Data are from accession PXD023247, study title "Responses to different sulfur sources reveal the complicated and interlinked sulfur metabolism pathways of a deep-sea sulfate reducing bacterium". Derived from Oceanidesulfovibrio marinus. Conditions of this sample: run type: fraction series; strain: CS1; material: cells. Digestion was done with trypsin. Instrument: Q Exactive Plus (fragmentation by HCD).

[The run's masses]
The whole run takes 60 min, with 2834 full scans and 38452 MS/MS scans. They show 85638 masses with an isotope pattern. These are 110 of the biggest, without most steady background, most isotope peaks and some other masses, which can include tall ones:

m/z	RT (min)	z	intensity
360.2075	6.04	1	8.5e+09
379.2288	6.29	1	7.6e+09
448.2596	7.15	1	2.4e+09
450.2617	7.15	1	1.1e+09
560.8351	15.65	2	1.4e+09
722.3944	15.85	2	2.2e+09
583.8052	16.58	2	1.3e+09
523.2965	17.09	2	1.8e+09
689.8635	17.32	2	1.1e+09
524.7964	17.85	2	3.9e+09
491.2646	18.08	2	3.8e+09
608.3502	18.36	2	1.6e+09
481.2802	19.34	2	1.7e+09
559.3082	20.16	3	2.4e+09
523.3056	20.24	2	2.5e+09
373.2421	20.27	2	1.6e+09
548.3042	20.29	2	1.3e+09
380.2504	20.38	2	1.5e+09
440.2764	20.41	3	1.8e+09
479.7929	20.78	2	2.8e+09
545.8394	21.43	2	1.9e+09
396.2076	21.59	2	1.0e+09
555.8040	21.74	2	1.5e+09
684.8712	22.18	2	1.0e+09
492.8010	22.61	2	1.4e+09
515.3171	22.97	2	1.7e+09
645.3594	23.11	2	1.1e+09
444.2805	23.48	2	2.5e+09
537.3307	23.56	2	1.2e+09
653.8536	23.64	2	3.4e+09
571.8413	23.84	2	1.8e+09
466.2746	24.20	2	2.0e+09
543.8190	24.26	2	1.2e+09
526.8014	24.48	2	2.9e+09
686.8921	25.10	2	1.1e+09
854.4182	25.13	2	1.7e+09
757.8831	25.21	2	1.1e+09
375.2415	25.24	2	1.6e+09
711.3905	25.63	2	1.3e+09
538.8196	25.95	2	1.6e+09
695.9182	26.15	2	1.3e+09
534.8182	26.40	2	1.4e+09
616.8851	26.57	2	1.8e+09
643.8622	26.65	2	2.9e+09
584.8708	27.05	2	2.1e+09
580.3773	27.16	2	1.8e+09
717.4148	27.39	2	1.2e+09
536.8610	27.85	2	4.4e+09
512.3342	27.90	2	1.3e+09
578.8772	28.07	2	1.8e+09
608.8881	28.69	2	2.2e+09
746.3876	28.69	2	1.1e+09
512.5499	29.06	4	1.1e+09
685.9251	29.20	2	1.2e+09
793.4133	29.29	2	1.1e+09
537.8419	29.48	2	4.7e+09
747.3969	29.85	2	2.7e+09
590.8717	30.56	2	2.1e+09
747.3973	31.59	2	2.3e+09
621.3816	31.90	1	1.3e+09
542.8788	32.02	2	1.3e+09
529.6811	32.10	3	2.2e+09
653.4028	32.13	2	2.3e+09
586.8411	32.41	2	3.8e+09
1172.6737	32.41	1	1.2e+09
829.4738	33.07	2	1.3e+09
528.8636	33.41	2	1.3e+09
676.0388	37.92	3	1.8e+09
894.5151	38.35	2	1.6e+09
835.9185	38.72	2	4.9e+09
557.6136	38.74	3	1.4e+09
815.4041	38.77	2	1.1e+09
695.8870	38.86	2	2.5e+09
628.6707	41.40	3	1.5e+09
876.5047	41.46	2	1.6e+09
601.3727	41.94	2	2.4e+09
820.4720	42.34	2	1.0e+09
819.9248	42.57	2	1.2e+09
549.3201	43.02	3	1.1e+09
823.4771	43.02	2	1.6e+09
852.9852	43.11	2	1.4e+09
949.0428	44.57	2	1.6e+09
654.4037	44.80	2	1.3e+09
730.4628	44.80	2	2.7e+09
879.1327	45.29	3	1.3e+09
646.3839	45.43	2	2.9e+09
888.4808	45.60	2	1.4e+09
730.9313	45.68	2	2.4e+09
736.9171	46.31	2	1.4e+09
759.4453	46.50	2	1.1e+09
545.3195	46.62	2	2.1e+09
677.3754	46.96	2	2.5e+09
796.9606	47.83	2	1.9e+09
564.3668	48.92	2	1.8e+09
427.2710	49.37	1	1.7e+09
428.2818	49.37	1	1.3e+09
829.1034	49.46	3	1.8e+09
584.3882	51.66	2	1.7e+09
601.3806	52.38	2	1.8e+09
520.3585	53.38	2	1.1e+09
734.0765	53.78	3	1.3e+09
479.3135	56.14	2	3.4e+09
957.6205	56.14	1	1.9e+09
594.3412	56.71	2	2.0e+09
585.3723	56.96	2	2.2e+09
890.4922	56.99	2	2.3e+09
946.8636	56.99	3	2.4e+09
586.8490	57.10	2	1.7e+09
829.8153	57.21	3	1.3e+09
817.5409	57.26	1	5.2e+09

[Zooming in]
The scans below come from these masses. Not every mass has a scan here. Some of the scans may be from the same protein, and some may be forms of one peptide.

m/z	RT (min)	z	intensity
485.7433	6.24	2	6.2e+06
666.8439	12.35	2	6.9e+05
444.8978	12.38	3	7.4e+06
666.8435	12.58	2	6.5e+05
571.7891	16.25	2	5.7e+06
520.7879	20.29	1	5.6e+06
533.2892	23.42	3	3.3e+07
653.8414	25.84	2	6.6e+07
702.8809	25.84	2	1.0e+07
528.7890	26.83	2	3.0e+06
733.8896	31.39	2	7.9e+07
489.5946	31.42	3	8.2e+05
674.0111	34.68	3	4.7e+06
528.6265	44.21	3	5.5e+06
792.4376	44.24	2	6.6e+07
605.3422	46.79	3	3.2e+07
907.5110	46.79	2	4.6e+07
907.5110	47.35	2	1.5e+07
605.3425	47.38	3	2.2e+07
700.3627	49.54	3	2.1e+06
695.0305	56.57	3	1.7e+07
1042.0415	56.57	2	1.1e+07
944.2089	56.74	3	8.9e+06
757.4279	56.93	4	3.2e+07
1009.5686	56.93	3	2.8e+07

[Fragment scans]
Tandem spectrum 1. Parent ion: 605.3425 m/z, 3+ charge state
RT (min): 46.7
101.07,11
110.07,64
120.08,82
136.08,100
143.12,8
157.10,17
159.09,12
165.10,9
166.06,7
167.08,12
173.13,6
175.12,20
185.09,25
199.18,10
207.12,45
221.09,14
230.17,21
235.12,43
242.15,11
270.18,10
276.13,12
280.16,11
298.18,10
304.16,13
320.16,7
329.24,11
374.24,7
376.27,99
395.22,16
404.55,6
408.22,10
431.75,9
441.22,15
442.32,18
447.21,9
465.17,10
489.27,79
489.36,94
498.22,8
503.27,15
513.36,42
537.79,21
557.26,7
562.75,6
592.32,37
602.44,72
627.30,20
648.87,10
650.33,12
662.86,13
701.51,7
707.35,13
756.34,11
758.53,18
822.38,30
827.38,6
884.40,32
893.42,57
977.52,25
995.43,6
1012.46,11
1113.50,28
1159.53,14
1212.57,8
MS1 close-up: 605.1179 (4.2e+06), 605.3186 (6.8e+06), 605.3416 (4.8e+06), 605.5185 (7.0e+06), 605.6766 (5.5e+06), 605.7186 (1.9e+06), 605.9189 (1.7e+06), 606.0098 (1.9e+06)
Potential peptides:
#1 (+229.16)-DASFGN(+0.98)AYGVLIK(+229.16), very high
Protein: Thiol peroxidase (E8L03_05080, A0ABX6NCN0)
Peak annotations:
mz,ion
376.27,y1+
489.36,y2+
602.44,y3+
701.51,y4+
758.53,y5+
503.27,b3+
650.33,b4+
707.35,b5+
822.38,b6+
893.42,b7+
1113.50,b9+
1212.57,b10+
157.10,internal-GV
221.09,internal-YG
270.18,internal-GVL
320.16,internal-YGV
120.08,imm F
136.08,imm Y
230.17,cleaved tag

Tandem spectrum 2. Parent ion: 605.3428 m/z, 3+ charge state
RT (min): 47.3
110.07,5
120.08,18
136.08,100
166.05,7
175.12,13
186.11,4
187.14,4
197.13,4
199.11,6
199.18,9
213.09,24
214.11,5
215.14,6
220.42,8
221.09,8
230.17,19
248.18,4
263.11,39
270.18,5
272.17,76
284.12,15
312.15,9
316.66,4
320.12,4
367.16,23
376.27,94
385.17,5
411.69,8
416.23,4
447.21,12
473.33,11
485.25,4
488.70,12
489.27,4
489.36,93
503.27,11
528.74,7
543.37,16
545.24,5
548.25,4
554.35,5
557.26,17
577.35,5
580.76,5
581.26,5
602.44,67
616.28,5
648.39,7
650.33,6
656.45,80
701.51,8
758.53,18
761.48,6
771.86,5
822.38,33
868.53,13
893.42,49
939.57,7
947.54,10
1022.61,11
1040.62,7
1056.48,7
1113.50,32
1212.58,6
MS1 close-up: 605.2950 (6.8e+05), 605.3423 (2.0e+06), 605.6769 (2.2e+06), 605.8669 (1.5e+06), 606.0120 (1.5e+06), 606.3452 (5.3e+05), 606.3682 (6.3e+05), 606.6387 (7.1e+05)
Same precursor as scan 1. Shared peaks include scan 1's b7+, b9+, b10+, y1+, y2+, y3+, y4+ and y5+.
Potential peptides:
#1 (+229.16)-DASFGN(+0.98)AYGVLIK(+229.16), very high
Protein: Thiol peroxidase (E8L03_05080, A0ABX6NCN0)
Peak annotations:
mz,ion
376.27,y1+
489.36,y2+
602.44,y3+
701.51,y4+
758.53,y5+
416.23,b2+
503.27,b3+
650.33,b4+
822.38,b6+
893.42,b7+
1056.48,b8+
1113.50,b9+
1212.58,b10+
485.25,b3-H2O+
221.09,internal-YG
270.18,internal-GVL
320.12,internal-FGN(+0.98)
120.08,imm F
136.08,imm Y
230.17,cleaved tag

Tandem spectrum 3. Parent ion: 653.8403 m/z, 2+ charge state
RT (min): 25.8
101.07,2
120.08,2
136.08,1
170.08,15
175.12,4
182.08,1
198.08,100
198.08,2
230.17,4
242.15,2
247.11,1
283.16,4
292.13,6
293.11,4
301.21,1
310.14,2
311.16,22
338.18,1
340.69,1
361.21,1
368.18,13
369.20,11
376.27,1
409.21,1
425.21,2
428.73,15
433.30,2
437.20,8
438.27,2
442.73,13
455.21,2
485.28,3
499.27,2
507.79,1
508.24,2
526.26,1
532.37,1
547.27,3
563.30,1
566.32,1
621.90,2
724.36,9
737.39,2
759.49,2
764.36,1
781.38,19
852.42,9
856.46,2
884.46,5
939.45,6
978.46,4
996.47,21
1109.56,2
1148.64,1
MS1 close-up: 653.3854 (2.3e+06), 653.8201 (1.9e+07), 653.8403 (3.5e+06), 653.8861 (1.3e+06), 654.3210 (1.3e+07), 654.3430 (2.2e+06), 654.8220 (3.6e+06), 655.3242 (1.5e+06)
Potential peptides:
#1 (+229.16)-AHQGGGFIQY, high
Protein: Chemotaxis protein (DQK91_14325, A0A6P1ZI13)
Peak annotations:
mz,ion
182.08,y1+
310.14,y2+
301.21,b1+
438.27,b2+
566.32,b3+
340.69,b5++
737.39,b6+
369.20,b6++
884.46,b7+
442.73,b7++
499.27,b8++
563.30,b9++
292.13,y2-H2O+
293.11,y2-NH3+
856.46,a7+
101.07,imm Q
120.08,imm F
136.08,imm Y
230.17,cleaved tag

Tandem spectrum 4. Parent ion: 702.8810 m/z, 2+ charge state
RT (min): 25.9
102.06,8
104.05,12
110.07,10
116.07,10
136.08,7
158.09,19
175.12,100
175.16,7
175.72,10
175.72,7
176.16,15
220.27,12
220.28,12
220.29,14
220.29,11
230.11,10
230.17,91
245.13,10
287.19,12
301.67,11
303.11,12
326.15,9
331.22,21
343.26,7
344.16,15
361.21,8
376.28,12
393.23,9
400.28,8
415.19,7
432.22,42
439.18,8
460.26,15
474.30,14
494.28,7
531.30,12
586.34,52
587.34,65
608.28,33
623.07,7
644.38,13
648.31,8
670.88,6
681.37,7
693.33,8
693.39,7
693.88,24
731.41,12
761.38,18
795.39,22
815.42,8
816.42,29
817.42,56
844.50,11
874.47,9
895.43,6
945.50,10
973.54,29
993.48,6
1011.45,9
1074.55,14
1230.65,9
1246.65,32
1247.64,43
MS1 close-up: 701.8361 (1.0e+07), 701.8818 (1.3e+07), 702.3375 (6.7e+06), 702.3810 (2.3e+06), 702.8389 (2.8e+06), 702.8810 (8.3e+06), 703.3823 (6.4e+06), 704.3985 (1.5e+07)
Potential peptides:
#1 (+229.16)-TEALSLEAGER, very high
Protein: histidine kinase (DQK91_12765, A0A6P1ZFT5)
Peak annotations:
mz,ion
175.12,y1+
432.22,y4+
761.38,y7+
874.47,y8+
945.50,y9+
1074.55,y10+
331.22,b1+
460.26,b2+
531.30,b3+
644.38,b4+
731.41,b5+
844.50,b6+
973.54,b7+
1230.65,b10+
158.09,y1-NH3+
344.16,y3-NH3+
415.19,y4-NH3+
693.88,p-H2O++
102.06,imm E
230.17,cleaved tag

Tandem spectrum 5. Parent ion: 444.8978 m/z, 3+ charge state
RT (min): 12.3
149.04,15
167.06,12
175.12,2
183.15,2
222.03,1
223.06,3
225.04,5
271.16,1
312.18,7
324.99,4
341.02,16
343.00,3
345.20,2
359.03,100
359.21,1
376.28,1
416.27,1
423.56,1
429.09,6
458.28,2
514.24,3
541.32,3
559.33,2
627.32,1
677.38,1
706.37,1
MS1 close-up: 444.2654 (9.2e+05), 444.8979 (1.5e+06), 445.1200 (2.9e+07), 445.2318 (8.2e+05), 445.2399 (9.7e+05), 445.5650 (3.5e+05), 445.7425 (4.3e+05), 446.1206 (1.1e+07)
Potential peptides:
#1 (+229.16)-EVTM(+15.99)ISDHR, high
Protein: Thiol peroxidase (E8L03_05080, A0ABX6NCN0)
Peak annotations:
mz,ion
175.12,y1+
312.18,y2+
514.24,y4+
627.32,y5+
359.21,b1+
458.28,b2+
559.33,b3+
706.37,b4+
541.32,b3-H2O+
423.56,p-CH4SO+++

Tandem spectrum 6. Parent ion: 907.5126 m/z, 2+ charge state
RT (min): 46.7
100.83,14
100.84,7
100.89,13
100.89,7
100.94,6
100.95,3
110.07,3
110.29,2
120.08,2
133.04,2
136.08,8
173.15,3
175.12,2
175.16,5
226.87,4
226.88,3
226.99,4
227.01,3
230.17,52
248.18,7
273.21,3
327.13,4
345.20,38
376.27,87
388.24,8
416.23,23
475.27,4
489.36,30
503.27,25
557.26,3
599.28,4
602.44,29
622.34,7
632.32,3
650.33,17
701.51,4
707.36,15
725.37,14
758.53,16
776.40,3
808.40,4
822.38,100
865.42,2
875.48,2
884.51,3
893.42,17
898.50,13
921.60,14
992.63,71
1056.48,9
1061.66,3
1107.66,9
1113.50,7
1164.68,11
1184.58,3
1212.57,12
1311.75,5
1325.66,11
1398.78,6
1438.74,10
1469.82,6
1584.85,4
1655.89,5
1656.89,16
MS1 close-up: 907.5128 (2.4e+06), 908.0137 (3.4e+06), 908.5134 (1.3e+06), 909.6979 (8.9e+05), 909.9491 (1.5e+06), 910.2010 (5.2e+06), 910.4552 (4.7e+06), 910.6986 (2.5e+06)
Same neutral mass as scan 2, at another charge. Shared peaks include that scan's b8+, b9+, b10+, y1+, y2+, y3+, y4+ and y5+.
Potential peptides:
#1 (+229.16)-DASFGN(+0.98)AYGVLIK(+229.16), very high
Protein: Thiol peroxidase (E8L03_05080, A0ABX6NCN0)
Peak annotations:
mz,ion
376.27,y1+
489.36,y2+
602.44,y3+
701.51,y4+
758.53,y5+
921.60,y6+
992.63,y7+
1107.66,y8+
1164.68,y9+
1311.75,y10+
1398.78,y11+
1469.82,y12+
345.20,b1+
416.23,b2+
503.27,b3+
650.33,b4+
707.36,b5+
822.38,b6+
893.42,b7+
1056.48,b8+
1113.50,b9+
1212.57,b10+
1325.66,b11+
1438.74,b12+
632.32,b4-H2O+
388.24,a2+
475.27,a3+
622.34,a4+
1184.58,a10+
898.50,p-H2O++
120.08,imm F
136.08,imm Y
230.17,cleaved tag

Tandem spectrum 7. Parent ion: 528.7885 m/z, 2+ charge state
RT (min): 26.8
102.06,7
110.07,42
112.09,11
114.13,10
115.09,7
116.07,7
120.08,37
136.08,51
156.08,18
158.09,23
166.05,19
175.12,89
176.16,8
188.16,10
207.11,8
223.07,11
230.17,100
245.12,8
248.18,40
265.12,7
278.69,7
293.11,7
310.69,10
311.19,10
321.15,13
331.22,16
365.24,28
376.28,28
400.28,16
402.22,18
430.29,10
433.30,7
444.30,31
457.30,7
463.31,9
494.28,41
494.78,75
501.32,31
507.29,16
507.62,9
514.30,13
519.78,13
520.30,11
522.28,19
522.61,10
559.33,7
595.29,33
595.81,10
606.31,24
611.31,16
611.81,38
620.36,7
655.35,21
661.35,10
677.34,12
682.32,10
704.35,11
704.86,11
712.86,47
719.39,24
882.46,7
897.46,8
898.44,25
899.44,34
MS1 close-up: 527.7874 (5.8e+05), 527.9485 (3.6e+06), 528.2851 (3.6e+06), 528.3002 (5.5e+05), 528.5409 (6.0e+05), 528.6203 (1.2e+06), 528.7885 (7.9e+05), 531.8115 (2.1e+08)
Potential peptides:
#1 (+229.16)-GDGFLYR, high
Protein: histidine kinase (DQK91_12765, A0A6P1ZFT5)
Peak annotations:
mz,ion
175.12,y1+
655.35,y5+
402.22,b2+
606.31,b4+
719.39,b5+
882.46,b6+
158.09,y1-NH3+
321.15,y2-NH3+
112.09,imm R-NH3
120.08,imm F
136.08,imm Y
230.17,cleaved tag

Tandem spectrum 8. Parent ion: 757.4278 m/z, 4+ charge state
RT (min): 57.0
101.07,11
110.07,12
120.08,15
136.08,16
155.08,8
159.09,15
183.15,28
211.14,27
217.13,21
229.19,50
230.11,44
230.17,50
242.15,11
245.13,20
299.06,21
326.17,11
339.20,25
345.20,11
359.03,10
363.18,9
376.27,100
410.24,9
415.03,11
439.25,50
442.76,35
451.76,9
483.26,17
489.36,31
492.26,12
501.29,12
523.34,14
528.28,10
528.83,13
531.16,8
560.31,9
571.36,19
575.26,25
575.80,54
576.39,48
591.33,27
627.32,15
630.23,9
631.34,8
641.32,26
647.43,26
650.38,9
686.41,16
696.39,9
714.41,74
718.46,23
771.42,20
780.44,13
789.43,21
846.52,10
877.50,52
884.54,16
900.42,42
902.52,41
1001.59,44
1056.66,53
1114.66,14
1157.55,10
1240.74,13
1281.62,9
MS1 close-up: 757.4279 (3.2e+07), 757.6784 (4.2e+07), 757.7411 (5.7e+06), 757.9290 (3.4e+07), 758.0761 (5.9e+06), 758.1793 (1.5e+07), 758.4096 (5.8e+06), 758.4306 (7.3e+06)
Potential peptides:
#1 (+229.16)-FDVPTLVLQGDDDQVVPIQAASLK(+229.16), very high
Protein: Alpha/beta hydrolase (E8L03_09060, A0ABX6NHH8)
Peak annotations:
mz,ion
376.27,y1+
489.36,y2+
576.39,y3+
647.43,y4+
718.46,y5+
846.52,y6+
1056.66,y8+
528.83,y8++
492.26,b2+
591.33,b3+
789.43,b5+
902.52,b6+
1001.59,b7+
1114.66,b8+
771.42,b5-H2O+
230.11,internal-AAS
339.20,internal-PIQ
410.24,internal-PIQA
101.07,imm Q
120.08,imm F
230.17,cleaved tag

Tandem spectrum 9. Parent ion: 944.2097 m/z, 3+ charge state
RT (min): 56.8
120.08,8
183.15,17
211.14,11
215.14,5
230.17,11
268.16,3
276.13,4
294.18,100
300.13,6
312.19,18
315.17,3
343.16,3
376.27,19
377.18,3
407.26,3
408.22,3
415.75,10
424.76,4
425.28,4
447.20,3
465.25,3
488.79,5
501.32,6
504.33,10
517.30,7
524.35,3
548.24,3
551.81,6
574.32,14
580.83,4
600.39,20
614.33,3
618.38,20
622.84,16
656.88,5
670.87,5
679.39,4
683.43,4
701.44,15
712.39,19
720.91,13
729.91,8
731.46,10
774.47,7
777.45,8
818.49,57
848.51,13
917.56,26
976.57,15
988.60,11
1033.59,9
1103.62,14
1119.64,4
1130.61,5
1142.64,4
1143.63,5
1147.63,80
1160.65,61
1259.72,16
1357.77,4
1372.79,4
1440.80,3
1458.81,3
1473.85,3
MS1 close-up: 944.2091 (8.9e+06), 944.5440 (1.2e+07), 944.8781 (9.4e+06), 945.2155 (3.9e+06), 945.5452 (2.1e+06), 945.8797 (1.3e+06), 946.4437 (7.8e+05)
Potential peptides:
#1 (+229.16)-TGLVTFQGNPLTLVGN(+0.98)AVSLNQK(+229.16), very high
Protein: Thiol peroxidase (E8L03_05080, A0ABX6NCN0)
Peak annotations:
mz,ion
376.27,y1+
504.33,y2+
618.38,y3+
731.46,y4+
818.49,y5+
917.56,y6+
988.60,y7+
1103.62,y8+
1160.65,y9+
580.83,y9++
1259.72,y10+
1372.79,y11+
1473.85,y12+
501.32,b3+
600.39,b4+
701.44,b5+
848.51,b6+
976.57,b7+
1033.59,b8+
1147.63,b9+
1357.77,b11+
1458.81,b12+
1142.64,y9-H2O+
1143.63,y9-NH3+
683.43,b5-H2O+
1130.61,b9-NH3+
1440.80,b12-H2O+
1119.64,a9+
183.15,internal-PL-CO
211.14,internal-PL
215.14,internal-LT
276.13,internal-FQ
294.18,internal-PLT-H2O
300.13,internal-QGN
312.19,internal-PLT
315.17,internal-SLN
343.16,internal-VGN(+0.98)A
377.18,internal-TFQ
425.28,internal-PLTL
447.20,internal-FQGN
524.35,internal-PLTLV
120.08,imm F
230.17,cleaved tag

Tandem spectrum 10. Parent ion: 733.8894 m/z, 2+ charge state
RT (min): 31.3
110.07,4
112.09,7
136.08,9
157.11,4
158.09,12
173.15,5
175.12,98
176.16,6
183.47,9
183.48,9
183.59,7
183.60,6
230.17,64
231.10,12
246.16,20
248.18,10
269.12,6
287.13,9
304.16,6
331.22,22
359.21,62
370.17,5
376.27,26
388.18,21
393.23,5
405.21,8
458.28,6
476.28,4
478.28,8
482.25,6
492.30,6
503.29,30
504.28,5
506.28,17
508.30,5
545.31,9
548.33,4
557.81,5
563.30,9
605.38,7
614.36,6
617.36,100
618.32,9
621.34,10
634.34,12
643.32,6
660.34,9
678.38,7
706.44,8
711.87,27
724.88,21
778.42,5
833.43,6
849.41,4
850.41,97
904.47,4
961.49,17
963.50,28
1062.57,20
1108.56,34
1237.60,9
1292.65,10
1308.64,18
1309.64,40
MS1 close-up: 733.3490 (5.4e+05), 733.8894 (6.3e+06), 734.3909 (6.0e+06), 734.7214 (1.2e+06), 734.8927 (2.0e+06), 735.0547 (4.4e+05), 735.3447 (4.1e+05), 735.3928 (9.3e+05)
Potential peptides:
#1 (+229.16)-EFGATDIVTER, very high
Protein: IMP dehydrogenase (E8L03_01940, A0ABX6NCF9)
Peak annotations:
mz,ion
175.12,y1+
304.16,y2+
405.21,y3+
504.28,y4+
617.36,y5+
833.43,y7+
904.47,y8+
961.49,y9+
1108.56,y10+
359.21,b1+
506.28,b2+
563.30,b3+
634.34,b4+
850.41,b6+
963.50,b7+
1062.57,b8+
1292.65,b10+
157.11,y1-H2O+
158.09,y1-NH3+
287.13,y2-NH3+
388.18,y3-NH3+
331.22,a1+
478.28,a2+
724.88,p-H2O++
231.10,internal-TE
112.09,imm R-NH3
230.17,cleaved tag

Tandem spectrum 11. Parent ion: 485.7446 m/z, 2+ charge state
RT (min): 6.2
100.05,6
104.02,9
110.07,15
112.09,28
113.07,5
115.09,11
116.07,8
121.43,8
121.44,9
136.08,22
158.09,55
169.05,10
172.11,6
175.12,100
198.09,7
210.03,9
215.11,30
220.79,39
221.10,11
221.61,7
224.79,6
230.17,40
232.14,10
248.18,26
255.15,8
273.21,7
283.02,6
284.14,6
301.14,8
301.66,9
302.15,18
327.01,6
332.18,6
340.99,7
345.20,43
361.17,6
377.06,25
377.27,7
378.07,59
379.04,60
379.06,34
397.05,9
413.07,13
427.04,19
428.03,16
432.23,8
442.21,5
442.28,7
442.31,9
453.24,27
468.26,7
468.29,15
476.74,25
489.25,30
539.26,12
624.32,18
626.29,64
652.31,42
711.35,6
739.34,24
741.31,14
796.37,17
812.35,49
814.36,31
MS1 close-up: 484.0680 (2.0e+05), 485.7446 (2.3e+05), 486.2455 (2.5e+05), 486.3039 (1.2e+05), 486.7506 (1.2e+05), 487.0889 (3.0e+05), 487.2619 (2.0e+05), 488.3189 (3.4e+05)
Potential peptides:
#1 (+229.16)-DSGYSGR, very high
Protein: General secretion pathway protein GspE (DQK91_01705, A0A6P1ZLK9)
Peak annotations:
mz,ion
175.12,y1+
232.14,y2+
539.26,y5+
626.29,y6+
345.20,b1+
432.23,b2+
489.25,b3+
652.31,b4+
739.34,b5+
796.37,b6+
158.09,y1-NH3+
215.11,y2-NH3+
302.15,y3-NH3+
624.32,a4+
711.35,a5+
476.74,p-H2O++
112.09,imm R-NH3
136.08,imm Y
230.17,cleaved tag

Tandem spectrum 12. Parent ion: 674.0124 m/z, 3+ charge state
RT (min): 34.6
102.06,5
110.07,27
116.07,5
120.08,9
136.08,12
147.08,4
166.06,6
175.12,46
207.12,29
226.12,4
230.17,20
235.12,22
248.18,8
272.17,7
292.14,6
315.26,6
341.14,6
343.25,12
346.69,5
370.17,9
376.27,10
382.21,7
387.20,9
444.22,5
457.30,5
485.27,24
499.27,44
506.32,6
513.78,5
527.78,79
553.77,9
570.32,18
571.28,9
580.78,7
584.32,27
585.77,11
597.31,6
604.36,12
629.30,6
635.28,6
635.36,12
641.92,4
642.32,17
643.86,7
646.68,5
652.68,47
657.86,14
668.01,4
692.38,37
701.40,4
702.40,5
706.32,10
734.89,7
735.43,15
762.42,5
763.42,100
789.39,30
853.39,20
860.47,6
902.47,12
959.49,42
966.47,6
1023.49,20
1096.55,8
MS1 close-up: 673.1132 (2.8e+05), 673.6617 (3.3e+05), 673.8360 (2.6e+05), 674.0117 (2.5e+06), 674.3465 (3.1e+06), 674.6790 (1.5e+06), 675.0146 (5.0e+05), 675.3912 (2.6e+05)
Potential peptides:
#1 (+229.16)-IYEGAPHGLFATM(+15.99)PDR, very high
Protein: Alpha/beta hydrolase (E8L03_09060, A0ABX6NHH8)
Peak annotations:
mz,ion
175.12,y1+
387.20,y3+
635.28,y5+
706.32,y6+
853.39,y7+
966.47,y8+
1023.49,y9+
580.78,y10++
629.30,y11++
343.25,b1+
506.32,b2+
635.36,b3+
692.38,b4+
763.42,b5+
860.47,b6+
499.27,b7++
527.78,b8++
584.32,b9++
657.86,b10++
370.17,y3-NH3+
571.28,y5-CH4SO+
642.32,y6-CH4SO+
789.39,y7-CH4SO+
902.47,y8-CH4SO+
959.49,y9-CH4SO+
1096.55,y10-CH4SO+
597.31,y11-CH4SO++
734.89,b12-H2O++
315.26,a1+
735.43,a5+
652.68,p-CH4SO+++
668.01,p-H2O+++
207.12,internal-PH-CO
226.12,internal-GAP
235.12,internal-PH
292.14,internal-PHG
102.06,imm E
110.07,imm H
120.08,imm F
136.08,imm Y
230.17,cleaved tag

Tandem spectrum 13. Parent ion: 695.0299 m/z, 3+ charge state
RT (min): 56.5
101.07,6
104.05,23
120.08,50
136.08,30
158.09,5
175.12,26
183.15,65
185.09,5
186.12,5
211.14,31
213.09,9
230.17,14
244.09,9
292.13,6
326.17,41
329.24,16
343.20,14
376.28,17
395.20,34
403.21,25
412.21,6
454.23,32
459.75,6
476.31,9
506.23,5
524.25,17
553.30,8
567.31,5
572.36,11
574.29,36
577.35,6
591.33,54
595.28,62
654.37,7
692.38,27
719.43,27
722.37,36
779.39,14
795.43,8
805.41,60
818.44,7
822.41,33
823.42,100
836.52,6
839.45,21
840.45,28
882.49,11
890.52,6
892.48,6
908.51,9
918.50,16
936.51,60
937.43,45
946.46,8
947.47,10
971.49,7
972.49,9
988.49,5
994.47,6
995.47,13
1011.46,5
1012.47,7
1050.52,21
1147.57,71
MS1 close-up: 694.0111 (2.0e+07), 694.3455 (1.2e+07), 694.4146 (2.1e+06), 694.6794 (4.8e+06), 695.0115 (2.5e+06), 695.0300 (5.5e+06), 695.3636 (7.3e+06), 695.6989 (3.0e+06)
Potential peptides:
#1 (+229.16)-VFDMTLPLDQVAEGYR, very high
Protein: IMP dehydrogenase (E8L03_01940, A0ABX6NCF9)
Peak annotations:
mz,ion
175.12,y1+
395.20,y3+
524.25,y4+
595.28,y5+
822.41,y7+
937.43,y8+
1050.52,y9+
1147.57,y10+
574.29,y10++
329.24,b1+
476.31,b2+
591.33,b3+
722.37,b4+
823.42,b5+
936.51,b6+
158.09,y1-NH3+
506.23,y4-H2O+
805.41,b5-H2O+
918.50,b6-H2O+
795.43,a5+
908.51,a6+
183.15,internal-LP-CO
211.14,internal-LP
244.09,internal-DQ
326.17,internal-PLD
454.23,internal-PLDQ
553.30,internal-PLDQV
101.07,imm Q
104.05,imm M
120.08,imm F
136.08,imm Y
230.17,cleaved tag
Likely also present: (+229.16)-AYIDFM(+15.99)VPDTDLMFR [z=3] - b3+ 577.35, b4+ 692.38, b5+ 839.45, y8+ 994.47

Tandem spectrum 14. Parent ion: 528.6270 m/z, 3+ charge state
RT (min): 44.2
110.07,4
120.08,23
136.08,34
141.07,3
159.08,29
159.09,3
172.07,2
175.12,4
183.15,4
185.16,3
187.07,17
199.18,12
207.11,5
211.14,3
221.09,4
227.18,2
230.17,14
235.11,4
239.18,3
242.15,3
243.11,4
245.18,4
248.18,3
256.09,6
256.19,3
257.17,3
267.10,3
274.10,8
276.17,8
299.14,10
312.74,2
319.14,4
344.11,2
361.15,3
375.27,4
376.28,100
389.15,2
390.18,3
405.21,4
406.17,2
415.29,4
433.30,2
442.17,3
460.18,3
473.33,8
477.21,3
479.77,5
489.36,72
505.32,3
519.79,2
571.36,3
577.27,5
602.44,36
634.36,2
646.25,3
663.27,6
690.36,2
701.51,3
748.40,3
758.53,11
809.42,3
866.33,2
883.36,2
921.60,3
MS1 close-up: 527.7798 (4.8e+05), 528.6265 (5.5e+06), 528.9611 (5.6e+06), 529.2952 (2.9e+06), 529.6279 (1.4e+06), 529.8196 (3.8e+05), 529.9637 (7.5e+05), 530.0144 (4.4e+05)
Against scan 1, this peptide measures about 230.15 Da lighter. Shared peaks include scan 1's y1+, y2+, y3+, y4+ and y5+. Moved by the same mass: scan 1's b7+ to 663.27, b9+ to 883.36.
Potential peptides:
#1 DASFGNAYGVLIK(+229.16), very high
Protein: Thiol peroxidase (E8L03_05080, A0ABX6NCN0)
Peak annotations:
mz,ion
376.28,y1+
489.36,y2+
245.18,y2++
602.44,y3+
701.51,y4+
758.53,y5+
921.60,y6+
187.07,b2+
274.10,b3+
663.27,b7+
883.36,b9+
256.09,b3-H2O+
460.18,b5-H2O+
646.25,b7-NH3+
866.33,b9-NH3+
159.08,a2+
172.07,internal-GN
199.18,internal-LI-CO
207.11,internal-SF-CO
221.09,internal-YG
227.18,internal-LI
235.11,internal-SF
243.11,internal-GNA
319.14,internal-FGN
390.18,internal-FGNA
406.17,internal-SFGN
120.08,imm F
136.08,imm Y
230.17,cleaved tag

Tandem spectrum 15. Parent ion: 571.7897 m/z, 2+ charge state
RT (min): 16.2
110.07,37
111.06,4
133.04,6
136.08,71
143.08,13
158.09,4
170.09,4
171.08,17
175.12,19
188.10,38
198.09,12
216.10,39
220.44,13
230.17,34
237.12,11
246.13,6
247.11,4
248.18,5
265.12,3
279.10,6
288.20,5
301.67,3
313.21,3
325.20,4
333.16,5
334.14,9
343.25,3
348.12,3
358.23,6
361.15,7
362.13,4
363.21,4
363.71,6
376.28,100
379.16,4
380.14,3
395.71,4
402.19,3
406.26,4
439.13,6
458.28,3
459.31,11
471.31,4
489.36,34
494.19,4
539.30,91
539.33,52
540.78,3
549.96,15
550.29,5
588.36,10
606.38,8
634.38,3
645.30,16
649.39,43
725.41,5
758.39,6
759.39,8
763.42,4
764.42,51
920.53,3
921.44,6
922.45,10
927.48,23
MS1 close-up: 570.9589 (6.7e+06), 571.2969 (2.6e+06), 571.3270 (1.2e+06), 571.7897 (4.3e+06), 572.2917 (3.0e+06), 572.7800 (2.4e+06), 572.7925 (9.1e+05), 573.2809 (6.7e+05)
Potential peptides:
#1 NTYDC(+57.02)IK(+229.16), very high
Protein: Alpha/beta hydrolase (E8L03_09060, A0ABX6NHH8)
Peak annotations:
mz,ion
376.28,y1+
489.36,y2+
649.39,y3+
764.42,y4+
927.48,y5+
216.10,b2+
379.16,b3+
494.19,b4+
198.09,b2-H2O+
361.15,b3-H2O+
362.13,b3-NH3+
188.10,a2+
237.12,internal-TY-CO
247.11,internal-TY-H2O
265.12,internal-TY
279.10,internal-YD
380.14,internal-TYD
439.13,internal-YDC(+57.02)
133.04,imm C(cam)
136.08,imm Y
230.17,cleaved tag

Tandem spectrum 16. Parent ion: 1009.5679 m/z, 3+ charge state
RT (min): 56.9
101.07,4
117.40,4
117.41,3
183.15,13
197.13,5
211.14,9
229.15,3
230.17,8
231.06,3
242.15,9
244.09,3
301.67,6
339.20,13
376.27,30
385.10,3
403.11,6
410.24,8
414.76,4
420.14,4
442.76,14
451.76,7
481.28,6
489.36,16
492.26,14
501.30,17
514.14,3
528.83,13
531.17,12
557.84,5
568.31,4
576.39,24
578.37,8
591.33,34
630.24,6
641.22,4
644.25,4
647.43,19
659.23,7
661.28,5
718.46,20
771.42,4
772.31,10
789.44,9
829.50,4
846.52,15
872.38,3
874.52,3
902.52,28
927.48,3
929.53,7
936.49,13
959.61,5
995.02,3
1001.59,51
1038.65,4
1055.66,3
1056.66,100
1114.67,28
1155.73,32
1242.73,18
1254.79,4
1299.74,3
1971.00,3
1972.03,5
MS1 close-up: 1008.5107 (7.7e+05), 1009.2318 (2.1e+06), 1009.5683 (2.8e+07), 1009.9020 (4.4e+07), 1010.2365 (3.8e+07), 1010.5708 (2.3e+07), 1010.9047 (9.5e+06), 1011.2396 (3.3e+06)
The same neutral mass as scan 8, in a different charge state and at about the same time. Recurring here: that scan's y1+, y2+, y3+, y4+, y5+, y6+, y8+ and y8++.
Potential peptides:
#1 (+229.16)-FDVPTLVLQGDDDQVVPIQAASLK(+229.16), very high
Protein: Alpha/beta hydrolase (E8L03_09060, A0ABX6NHH8)
Peak annotations:
mz,ion
376.27,y1+
489.36,y2+
576.39,y3+
647.43,y4+
718.46,y5+
846.52,y6+
959.61,y7+
1056.66,y8+
528.83,y8++
1155.73,y9+
578.37,y9++
1254.79,y10+
492.26,b2+
591.33,b3+
789.44,b5+
902.52,b6+
1001.59,b7+
1114.67,b8+
1242.73,b9+
1299.74,b10+
829.50,y6-NH3+
414.76,y6-H2O++
1038.65,y8-H2O+
771.42,b5-H2O+
874.52,a6+
183.15,internal-PI-CO
197.13,internal-VP
211.14,internal-PI
231.06,internal-DD
242.15,internal-LQ
244.09,internal-DQ
339.20,internal-PIQ
403.11,internal-GDDD
410.24,internal-PIQA
481.28,internal-PIQAA
568.31,internal-PIQAAS
101.07,imm Q
230.17,cleaved tag

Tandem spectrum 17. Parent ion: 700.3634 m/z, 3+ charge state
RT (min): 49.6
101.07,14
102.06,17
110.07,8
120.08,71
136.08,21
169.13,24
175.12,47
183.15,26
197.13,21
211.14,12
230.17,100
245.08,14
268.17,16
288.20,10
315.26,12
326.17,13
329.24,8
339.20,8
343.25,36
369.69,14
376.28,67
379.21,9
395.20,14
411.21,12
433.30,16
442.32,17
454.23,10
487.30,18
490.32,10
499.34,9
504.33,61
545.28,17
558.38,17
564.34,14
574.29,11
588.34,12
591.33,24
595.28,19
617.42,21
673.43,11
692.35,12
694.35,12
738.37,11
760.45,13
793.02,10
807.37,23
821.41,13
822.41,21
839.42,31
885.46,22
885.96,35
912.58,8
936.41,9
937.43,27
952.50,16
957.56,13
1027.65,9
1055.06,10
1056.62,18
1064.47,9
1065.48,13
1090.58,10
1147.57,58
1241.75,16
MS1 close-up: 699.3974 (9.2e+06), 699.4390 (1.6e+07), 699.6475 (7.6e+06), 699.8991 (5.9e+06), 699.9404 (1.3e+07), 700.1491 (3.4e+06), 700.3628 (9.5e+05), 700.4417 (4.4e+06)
Against scan 13, this peptide measures about 16.00 Da heavier. The peaks in common include scan 13's b3+, y1+, y3+, y5+, y7+, y8+, y10+ and y10++. Shifted by that mass: that scan's b4+ to 738.37, b5+ to 839.42, b6+ to 952.50.
Potential peptides:
#1 (+229.16)-VFDM(+15.99)TLPLDQVAEGYR, very high
Protein: IMP dehydrogenase (E8L03_01940, A0ABX6NCF9)
Peak annotations:
mz,ion
175.12,y1+
395.20,y3+
595.28,y5+
694.35,y6+
822.41,y7+
937.43,y8+
1147.57,y10+
574.29,y10++
329.24,b1+
591.33,b3+
738.37,b4+
839.42,b5+
952.50,b6+
821.41,b5-H2O+
326.17,internal-PLD
454.23,internal-PLDQ
101.07,imm Q
102.06,imm E
120.08,imm F
136.08,imm Y
230.17,cleaved tag
Likely also present: (+229.16)-EGEFDEQFSLK(+229.16)PVAAALQK(+229.16) [z=4] - y1+ 376.28, y2+ 504.33, b3+ 545.28, y3+ 617.42, b4+ 692.35, b5+ 807.37, b6+ 936.41, b7+ 1064.47

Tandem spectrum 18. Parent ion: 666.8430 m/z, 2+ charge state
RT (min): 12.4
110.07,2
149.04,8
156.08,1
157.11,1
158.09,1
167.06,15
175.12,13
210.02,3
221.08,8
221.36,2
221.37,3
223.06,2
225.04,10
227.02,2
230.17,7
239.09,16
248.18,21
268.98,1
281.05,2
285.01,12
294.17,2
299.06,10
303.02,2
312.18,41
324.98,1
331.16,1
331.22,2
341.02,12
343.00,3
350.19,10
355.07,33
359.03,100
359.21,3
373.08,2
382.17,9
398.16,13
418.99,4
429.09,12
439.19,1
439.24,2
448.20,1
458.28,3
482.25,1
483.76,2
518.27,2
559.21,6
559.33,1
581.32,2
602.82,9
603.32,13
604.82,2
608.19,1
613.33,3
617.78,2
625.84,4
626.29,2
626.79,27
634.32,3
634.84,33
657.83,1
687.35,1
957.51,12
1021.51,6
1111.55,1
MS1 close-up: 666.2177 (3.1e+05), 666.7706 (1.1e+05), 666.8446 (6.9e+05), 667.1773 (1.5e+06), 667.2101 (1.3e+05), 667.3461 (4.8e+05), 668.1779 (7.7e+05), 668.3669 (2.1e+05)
The same neutral mass as scan 5, in a different charge state and at about the same time. Recurring here: scan 5's b1+, b2+, b3+, y1+ and y2+.
Potential peptides:
#1 (+229.16)-EVTM(+15.99)ISDHR, high
Protein: Thiol peroxidase (E8L03_05080, A0ABX6NCN0)
Peak annotations:
mz,ion
175.12,y1+
312.18,y2+
359.21,b1+
458.28,b2+
559.33,b3+
1021.51,b7+
157.11,y1-H2O+
158.09,y1-NH3+
294.17,y2-H2O+
957.51,b7-CH4SO+
331.22,a1+
634.84,p-CH4SO++
657.83,p-H2O++
110.07,imm H
230.17,cleaved tag

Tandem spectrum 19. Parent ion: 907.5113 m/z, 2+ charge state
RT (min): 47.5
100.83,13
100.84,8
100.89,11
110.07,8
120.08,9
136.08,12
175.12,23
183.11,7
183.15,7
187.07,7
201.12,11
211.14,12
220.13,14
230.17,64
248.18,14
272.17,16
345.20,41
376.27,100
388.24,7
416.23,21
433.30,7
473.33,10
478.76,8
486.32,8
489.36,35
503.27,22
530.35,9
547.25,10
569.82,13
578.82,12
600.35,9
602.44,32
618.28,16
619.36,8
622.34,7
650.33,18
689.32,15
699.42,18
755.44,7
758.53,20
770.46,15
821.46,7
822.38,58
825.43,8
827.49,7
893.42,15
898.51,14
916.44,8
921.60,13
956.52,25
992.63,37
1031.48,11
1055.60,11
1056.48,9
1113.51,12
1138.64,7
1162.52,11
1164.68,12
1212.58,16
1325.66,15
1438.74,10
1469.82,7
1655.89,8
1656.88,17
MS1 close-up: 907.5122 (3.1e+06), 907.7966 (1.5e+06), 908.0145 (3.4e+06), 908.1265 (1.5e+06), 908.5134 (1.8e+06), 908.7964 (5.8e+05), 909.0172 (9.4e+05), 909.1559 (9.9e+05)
Same neutral mass as scan 2, at another charge and at about the same time. Recurring here: that scan's b7+, b8+, b9+, b10+, y1+, y2+, y3+ and y5+.
Potential peptides:
#1 (+229.16)-DASFGN(+0.98)AYGVLIK(+229.16), very high
Protein: Thiol peroxidase (E8L03_05080, A0ABX6NCN0)
Peak annotations:
mz,ion
376.27,y1+
489.36,y2+
602.44,y3+
758.53,y5+
921.60,y6+
992.63,y7+
1164.68,y9+
1469.82,y12+
345.20,b1+
416.23,b2+
503.27,b3+
650.33,b4+
822.38,b6+
893.42,b7+
1056.48,b8+
1113.51,b9+
1212.58,b10+
1325.66,b11+
1438.74,b12+
388.24,a2+
622.34,a4+
898.51,p-H2O++
187.07,internal-N(+0.98)A
120.08,imm F
136.08,imm Y
230.17,cleaved tag

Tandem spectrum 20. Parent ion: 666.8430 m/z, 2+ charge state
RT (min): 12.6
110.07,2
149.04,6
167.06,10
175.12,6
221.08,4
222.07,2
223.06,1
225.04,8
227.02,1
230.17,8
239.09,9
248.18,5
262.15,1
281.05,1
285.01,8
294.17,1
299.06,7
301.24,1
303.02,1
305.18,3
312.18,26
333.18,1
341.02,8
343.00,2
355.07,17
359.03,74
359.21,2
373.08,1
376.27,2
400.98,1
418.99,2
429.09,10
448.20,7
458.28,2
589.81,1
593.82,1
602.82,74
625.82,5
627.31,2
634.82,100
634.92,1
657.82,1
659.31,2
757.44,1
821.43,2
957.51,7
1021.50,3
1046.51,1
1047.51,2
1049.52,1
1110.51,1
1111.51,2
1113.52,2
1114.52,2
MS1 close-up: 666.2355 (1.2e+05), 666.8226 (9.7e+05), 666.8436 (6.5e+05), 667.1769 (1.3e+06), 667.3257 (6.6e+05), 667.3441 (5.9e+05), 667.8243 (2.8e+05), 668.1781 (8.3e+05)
Same precursor as scan 18 and at about the same time. Shared peaks include that scan's b1+, b2+, b7+, y1+ and y2+.
Potential peptides:
#1 (+229.16)-EVTM(+15.99)ISDHR, high
Protein: Thiol peroxidase (E8L03_05080, A0ABX6NCN0)
Peak annotations:
mz,ion
175.12,y1+
312.18,y2+
627.31,y5+
359.21,b1+
458.28,b2+
1021.50,b7+
294.17,y2-H2O+
957.51,b7-CH4SO+
110.07,imm H
230.17,cleaved tag

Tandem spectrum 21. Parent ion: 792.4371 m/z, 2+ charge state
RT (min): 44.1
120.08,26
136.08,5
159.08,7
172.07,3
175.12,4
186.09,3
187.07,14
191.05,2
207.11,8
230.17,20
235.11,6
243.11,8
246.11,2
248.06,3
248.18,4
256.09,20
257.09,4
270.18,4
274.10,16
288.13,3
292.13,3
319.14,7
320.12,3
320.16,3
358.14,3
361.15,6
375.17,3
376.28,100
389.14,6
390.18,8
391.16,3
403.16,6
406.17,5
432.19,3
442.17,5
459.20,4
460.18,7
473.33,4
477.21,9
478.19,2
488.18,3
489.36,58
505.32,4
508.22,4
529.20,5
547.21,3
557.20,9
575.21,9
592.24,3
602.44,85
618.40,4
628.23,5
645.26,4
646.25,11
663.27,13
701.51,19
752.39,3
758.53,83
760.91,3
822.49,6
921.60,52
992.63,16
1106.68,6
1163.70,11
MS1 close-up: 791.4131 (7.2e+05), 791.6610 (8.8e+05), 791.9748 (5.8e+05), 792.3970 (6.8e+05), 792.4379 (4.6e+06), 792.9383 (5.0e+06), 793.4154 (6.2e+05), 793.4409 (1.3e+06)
The same neutral mass as scan 14, in a different charge state and at about the same time. Shared peaks include that scan's b3+, b7+, y1+, y2+, y3+, y4+, y5+ and y6+.
Potential peptides:
#1 DASFGNAYGVLIK(+229.16), very high
Protein: Thiol peroxidase (E8L03_05080, A0ABX6NCN0)
Peak annotations:
mz,ion
376.28,y1+
489.36,y2+
602.44,y3+
701.51,y4+
758.53,y5+
921.60,y6+
992.63,y7+
1106.68,y8+
1163.70,y9+
187.07,b2+
274.10,b3+
478.19,b5+
592.24,b6+
663.27,b7+
256.09,b3-H2O+
403.16,b4-H2O+
460.18,b5-H2O+
575.21,b6-NH3+
645.26,b7-H2O+
646.25,b7-NH3+
159.08,a2+
246.11,a3+
172.07,internal-GN
186.09,internal-NA
207.11,internal-SF-CO
235.11,internal-SF
243.11,internal-GNA
270.18,internal-GVL
292.13,internal-SFG
319.14,internal-FGN
320.16,internal-YGV
390.18,internal-FGNA
406.17,internal-SFGN
120.08,imm F
136.08,imm Y
230.17,cleaved tag

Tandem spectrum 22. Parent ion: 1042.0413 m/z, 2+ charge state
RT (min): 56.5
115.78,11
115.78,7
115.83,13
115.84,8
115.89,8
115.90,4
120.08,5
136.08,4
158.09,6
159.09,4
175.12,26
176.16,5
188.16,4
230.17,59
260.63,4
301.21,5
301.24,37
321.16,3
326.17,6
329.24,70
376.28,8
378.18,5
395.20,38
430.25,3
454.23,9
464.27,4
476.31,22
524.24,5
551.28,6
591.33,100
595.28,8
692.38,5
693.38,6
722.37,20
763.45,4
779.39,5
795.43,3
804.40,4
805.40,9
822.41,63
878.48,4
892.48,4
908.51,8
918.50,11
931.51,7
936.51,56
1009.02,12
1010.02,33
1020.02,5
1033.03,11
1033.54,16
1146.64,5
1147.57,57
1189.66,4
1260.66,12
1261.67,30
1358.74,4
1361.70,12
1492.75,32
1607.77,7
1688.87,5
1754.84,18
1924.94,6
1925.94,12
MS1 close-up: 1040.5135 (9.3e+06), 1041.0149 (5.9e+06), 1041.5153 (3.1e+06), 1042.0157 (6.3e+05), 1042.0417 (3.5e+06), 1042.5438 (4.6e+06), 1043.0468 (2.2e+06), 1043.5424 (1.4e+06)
Same neutral mass as scan 13, at another charge and at about the same time. The peaks in common include scan 13's b4+, b6+, y1+, y3+, y4+, y5+, y7+ and y10+.
Potential peptides:
#1 (+229.16)-VFDMTLPLDQVAEGYR, very high
Protein: IMP dehydrogenase (E8L03_01940, A0ABX6NCF9)
Peak annotations:
mz,ion
175.12,y1+
395.20,y3+
524.24,y4+
595.28,y5+
822.41,y7+
1147.57,y10+
1260.66,y11+
1361.70,y12+
1492.75,y13+
1607.77,y14+
1754.84,y15+
329.24,b1+
476.31,b2+
591.33,b3+
722.37,b4+
936.51,b6+
1146.64,b8+
1261.67,b9+
1688.87,b13+
158.09,y1-NH3+
321.16,y2-NH3+
378.18,y3-NH3+
805.40,b5-H2O+
918.50,b6-H2O+
301.24,a1+
908.51,a6+
1033.03,p-H2O++
1033.54,p-NH3++
326.17,internal-PLD
454.23,internal-PLDQ
120.08,imm F
136.08,imm Y
230.17,cleaved tag

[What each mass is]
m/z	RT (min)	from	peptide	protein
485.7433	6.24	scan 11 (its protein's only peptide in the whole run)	(+229.16)-DSGYSGR	General secretion pathway protein GspE (A0A6P1ZLK9) (rests on one peptide)
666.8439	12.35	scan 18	(+229.16)-EVTM(+15.99)ISDHR	Thiol peroxidase (A0ABX6NCN0)
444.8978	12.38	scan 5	(+229.16)-EVTM(+15.99)ISDHR	Thiol peroxidase (A0ABX6NCN0)
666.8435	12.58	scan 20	(+229.16)-EVTM(+15.99)ISDHR	Thiol peroxidase (A0ABX6NCN0)
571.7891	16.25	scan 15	NTYDC(+57.02)IK(+229.16)	Alpha/beta hydrolase (A0ABX6NHH8)
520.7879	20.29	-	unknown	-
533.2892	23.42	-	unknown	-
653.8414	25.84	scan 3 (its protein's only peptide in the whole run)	(+229.16)-AHQGGGFIQY	Chemotaxis protein (A0A6P1ZI13) (rests on one peptide)
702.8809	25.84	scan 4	(+229.16)-TEALSLEAGER	histidine kinase (A0A6P1ZFT5)
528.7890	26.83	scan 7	(+229.16)-GDGFLYR	histidine kinase (A0A6P1ZFT5)
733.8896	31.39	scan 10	(+229.16)-EFGATDIVTER	IMP dehydrogenase (A0ABX6NCF9)
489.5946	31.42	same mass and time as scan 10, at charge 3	(+229.16)-EFGATDIVTER	IMP dehydrogenase (A0ABX6NCF9)
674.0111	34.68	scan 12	(+229.16)-IYEGAPHGLFATM(+15.99)PDR	Alpha/beta hydrolase (A0ABX6NHH8)
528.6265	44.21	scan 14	DASFGNAYGVLIK(+229.16)	Thiol peroxidase (A0ABX6NCN0)
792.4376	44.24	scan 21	DASFGNAYGVLIK(+229.16)	Thiol peroxidase (A0ABX6NCN0)
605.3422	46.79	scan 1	(+229.16)-DASFGN(+0.98)AYGVLIK(+229.16)	Thiol peroxidase (A0ABX6NCN0)
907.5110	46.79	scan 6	(+229.16)-DASFGN(+0.98)AYGVLIK(+229.16)	Thiol peroxidase (A0ABX6NCN0)
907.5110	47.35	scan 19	(+229.16)-DASFGN(+0.98)AYGVLIK(+229.16)	Thiol peroxidase (A0ABX6NCN0)
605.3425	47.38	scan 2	(+229.16)-DASFGN(+0.98)AYGVLIK(+229.16)	Thiol peroxidase (A0ABX6NCN0)
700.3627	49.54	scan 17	(+229.16)-VFDM(+15.99)TLPLDQVAEGYR	IMP dehydrogenase (A0ABX6NCF9)
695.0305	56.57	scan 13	(+229.16)-VFDMTLPLDQVAEGYR	IMP dehydrogenase (A0ABX6NCF9)
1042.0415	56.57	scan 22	(+229.16)-VFDMTLPLDQVAEGYR	IMP dehydrogenase (A0ABX6NCF9)
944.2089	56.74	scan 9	(+229.16)-TGLVTFQGNPLTLVGN(+0.98)AVSLNQK(+229.16)	Thiol peroxidase (A0ABX6NCN0)
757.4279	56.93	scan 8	(+229.16)-FDVPTLVLQGDDDQVVPIQAASLK(+229.16)	Alpha/beta hydrolase (A0ABX6NHH8)
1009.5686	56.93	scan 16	(+229.16)-FDVPTLVLQGDDDQVVPIQAASLK(+229.16)	Alpha/beta hydrolase (A0ABX6NHH8)

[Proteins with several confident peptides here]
- Scans 1, 2, 5, 6, 9, 14, 18, 19, 20 and 21: 3 peptides of Thiol peroxidase (E8L03_05080, A0ABX6NCN0). These scans cover residues 5-27 and 106-127 of its 171 residues.
- Scans 4 and 7: 2 peptides of histidine kinase (DQK91_12765, A0A6P1ZFT5). These scans cover residues 105-111 and 321-331 of its 836 residues.
- Scans 8, 12, 15 and 16: 3 peptides of Alpha/beta hydrolase (E8L03_09060, A0ABX6NHH8). These scans cover residues 193-199, 213-236 and 248-263 of its 274 residues.
- Scans 10, 13, 17 and 22: 2 peptides of IMP dehydrogenase (E8L03_01940, A0ABX6NCF9). These scans cover residues 205-215 and 309-324 of its 338 residues.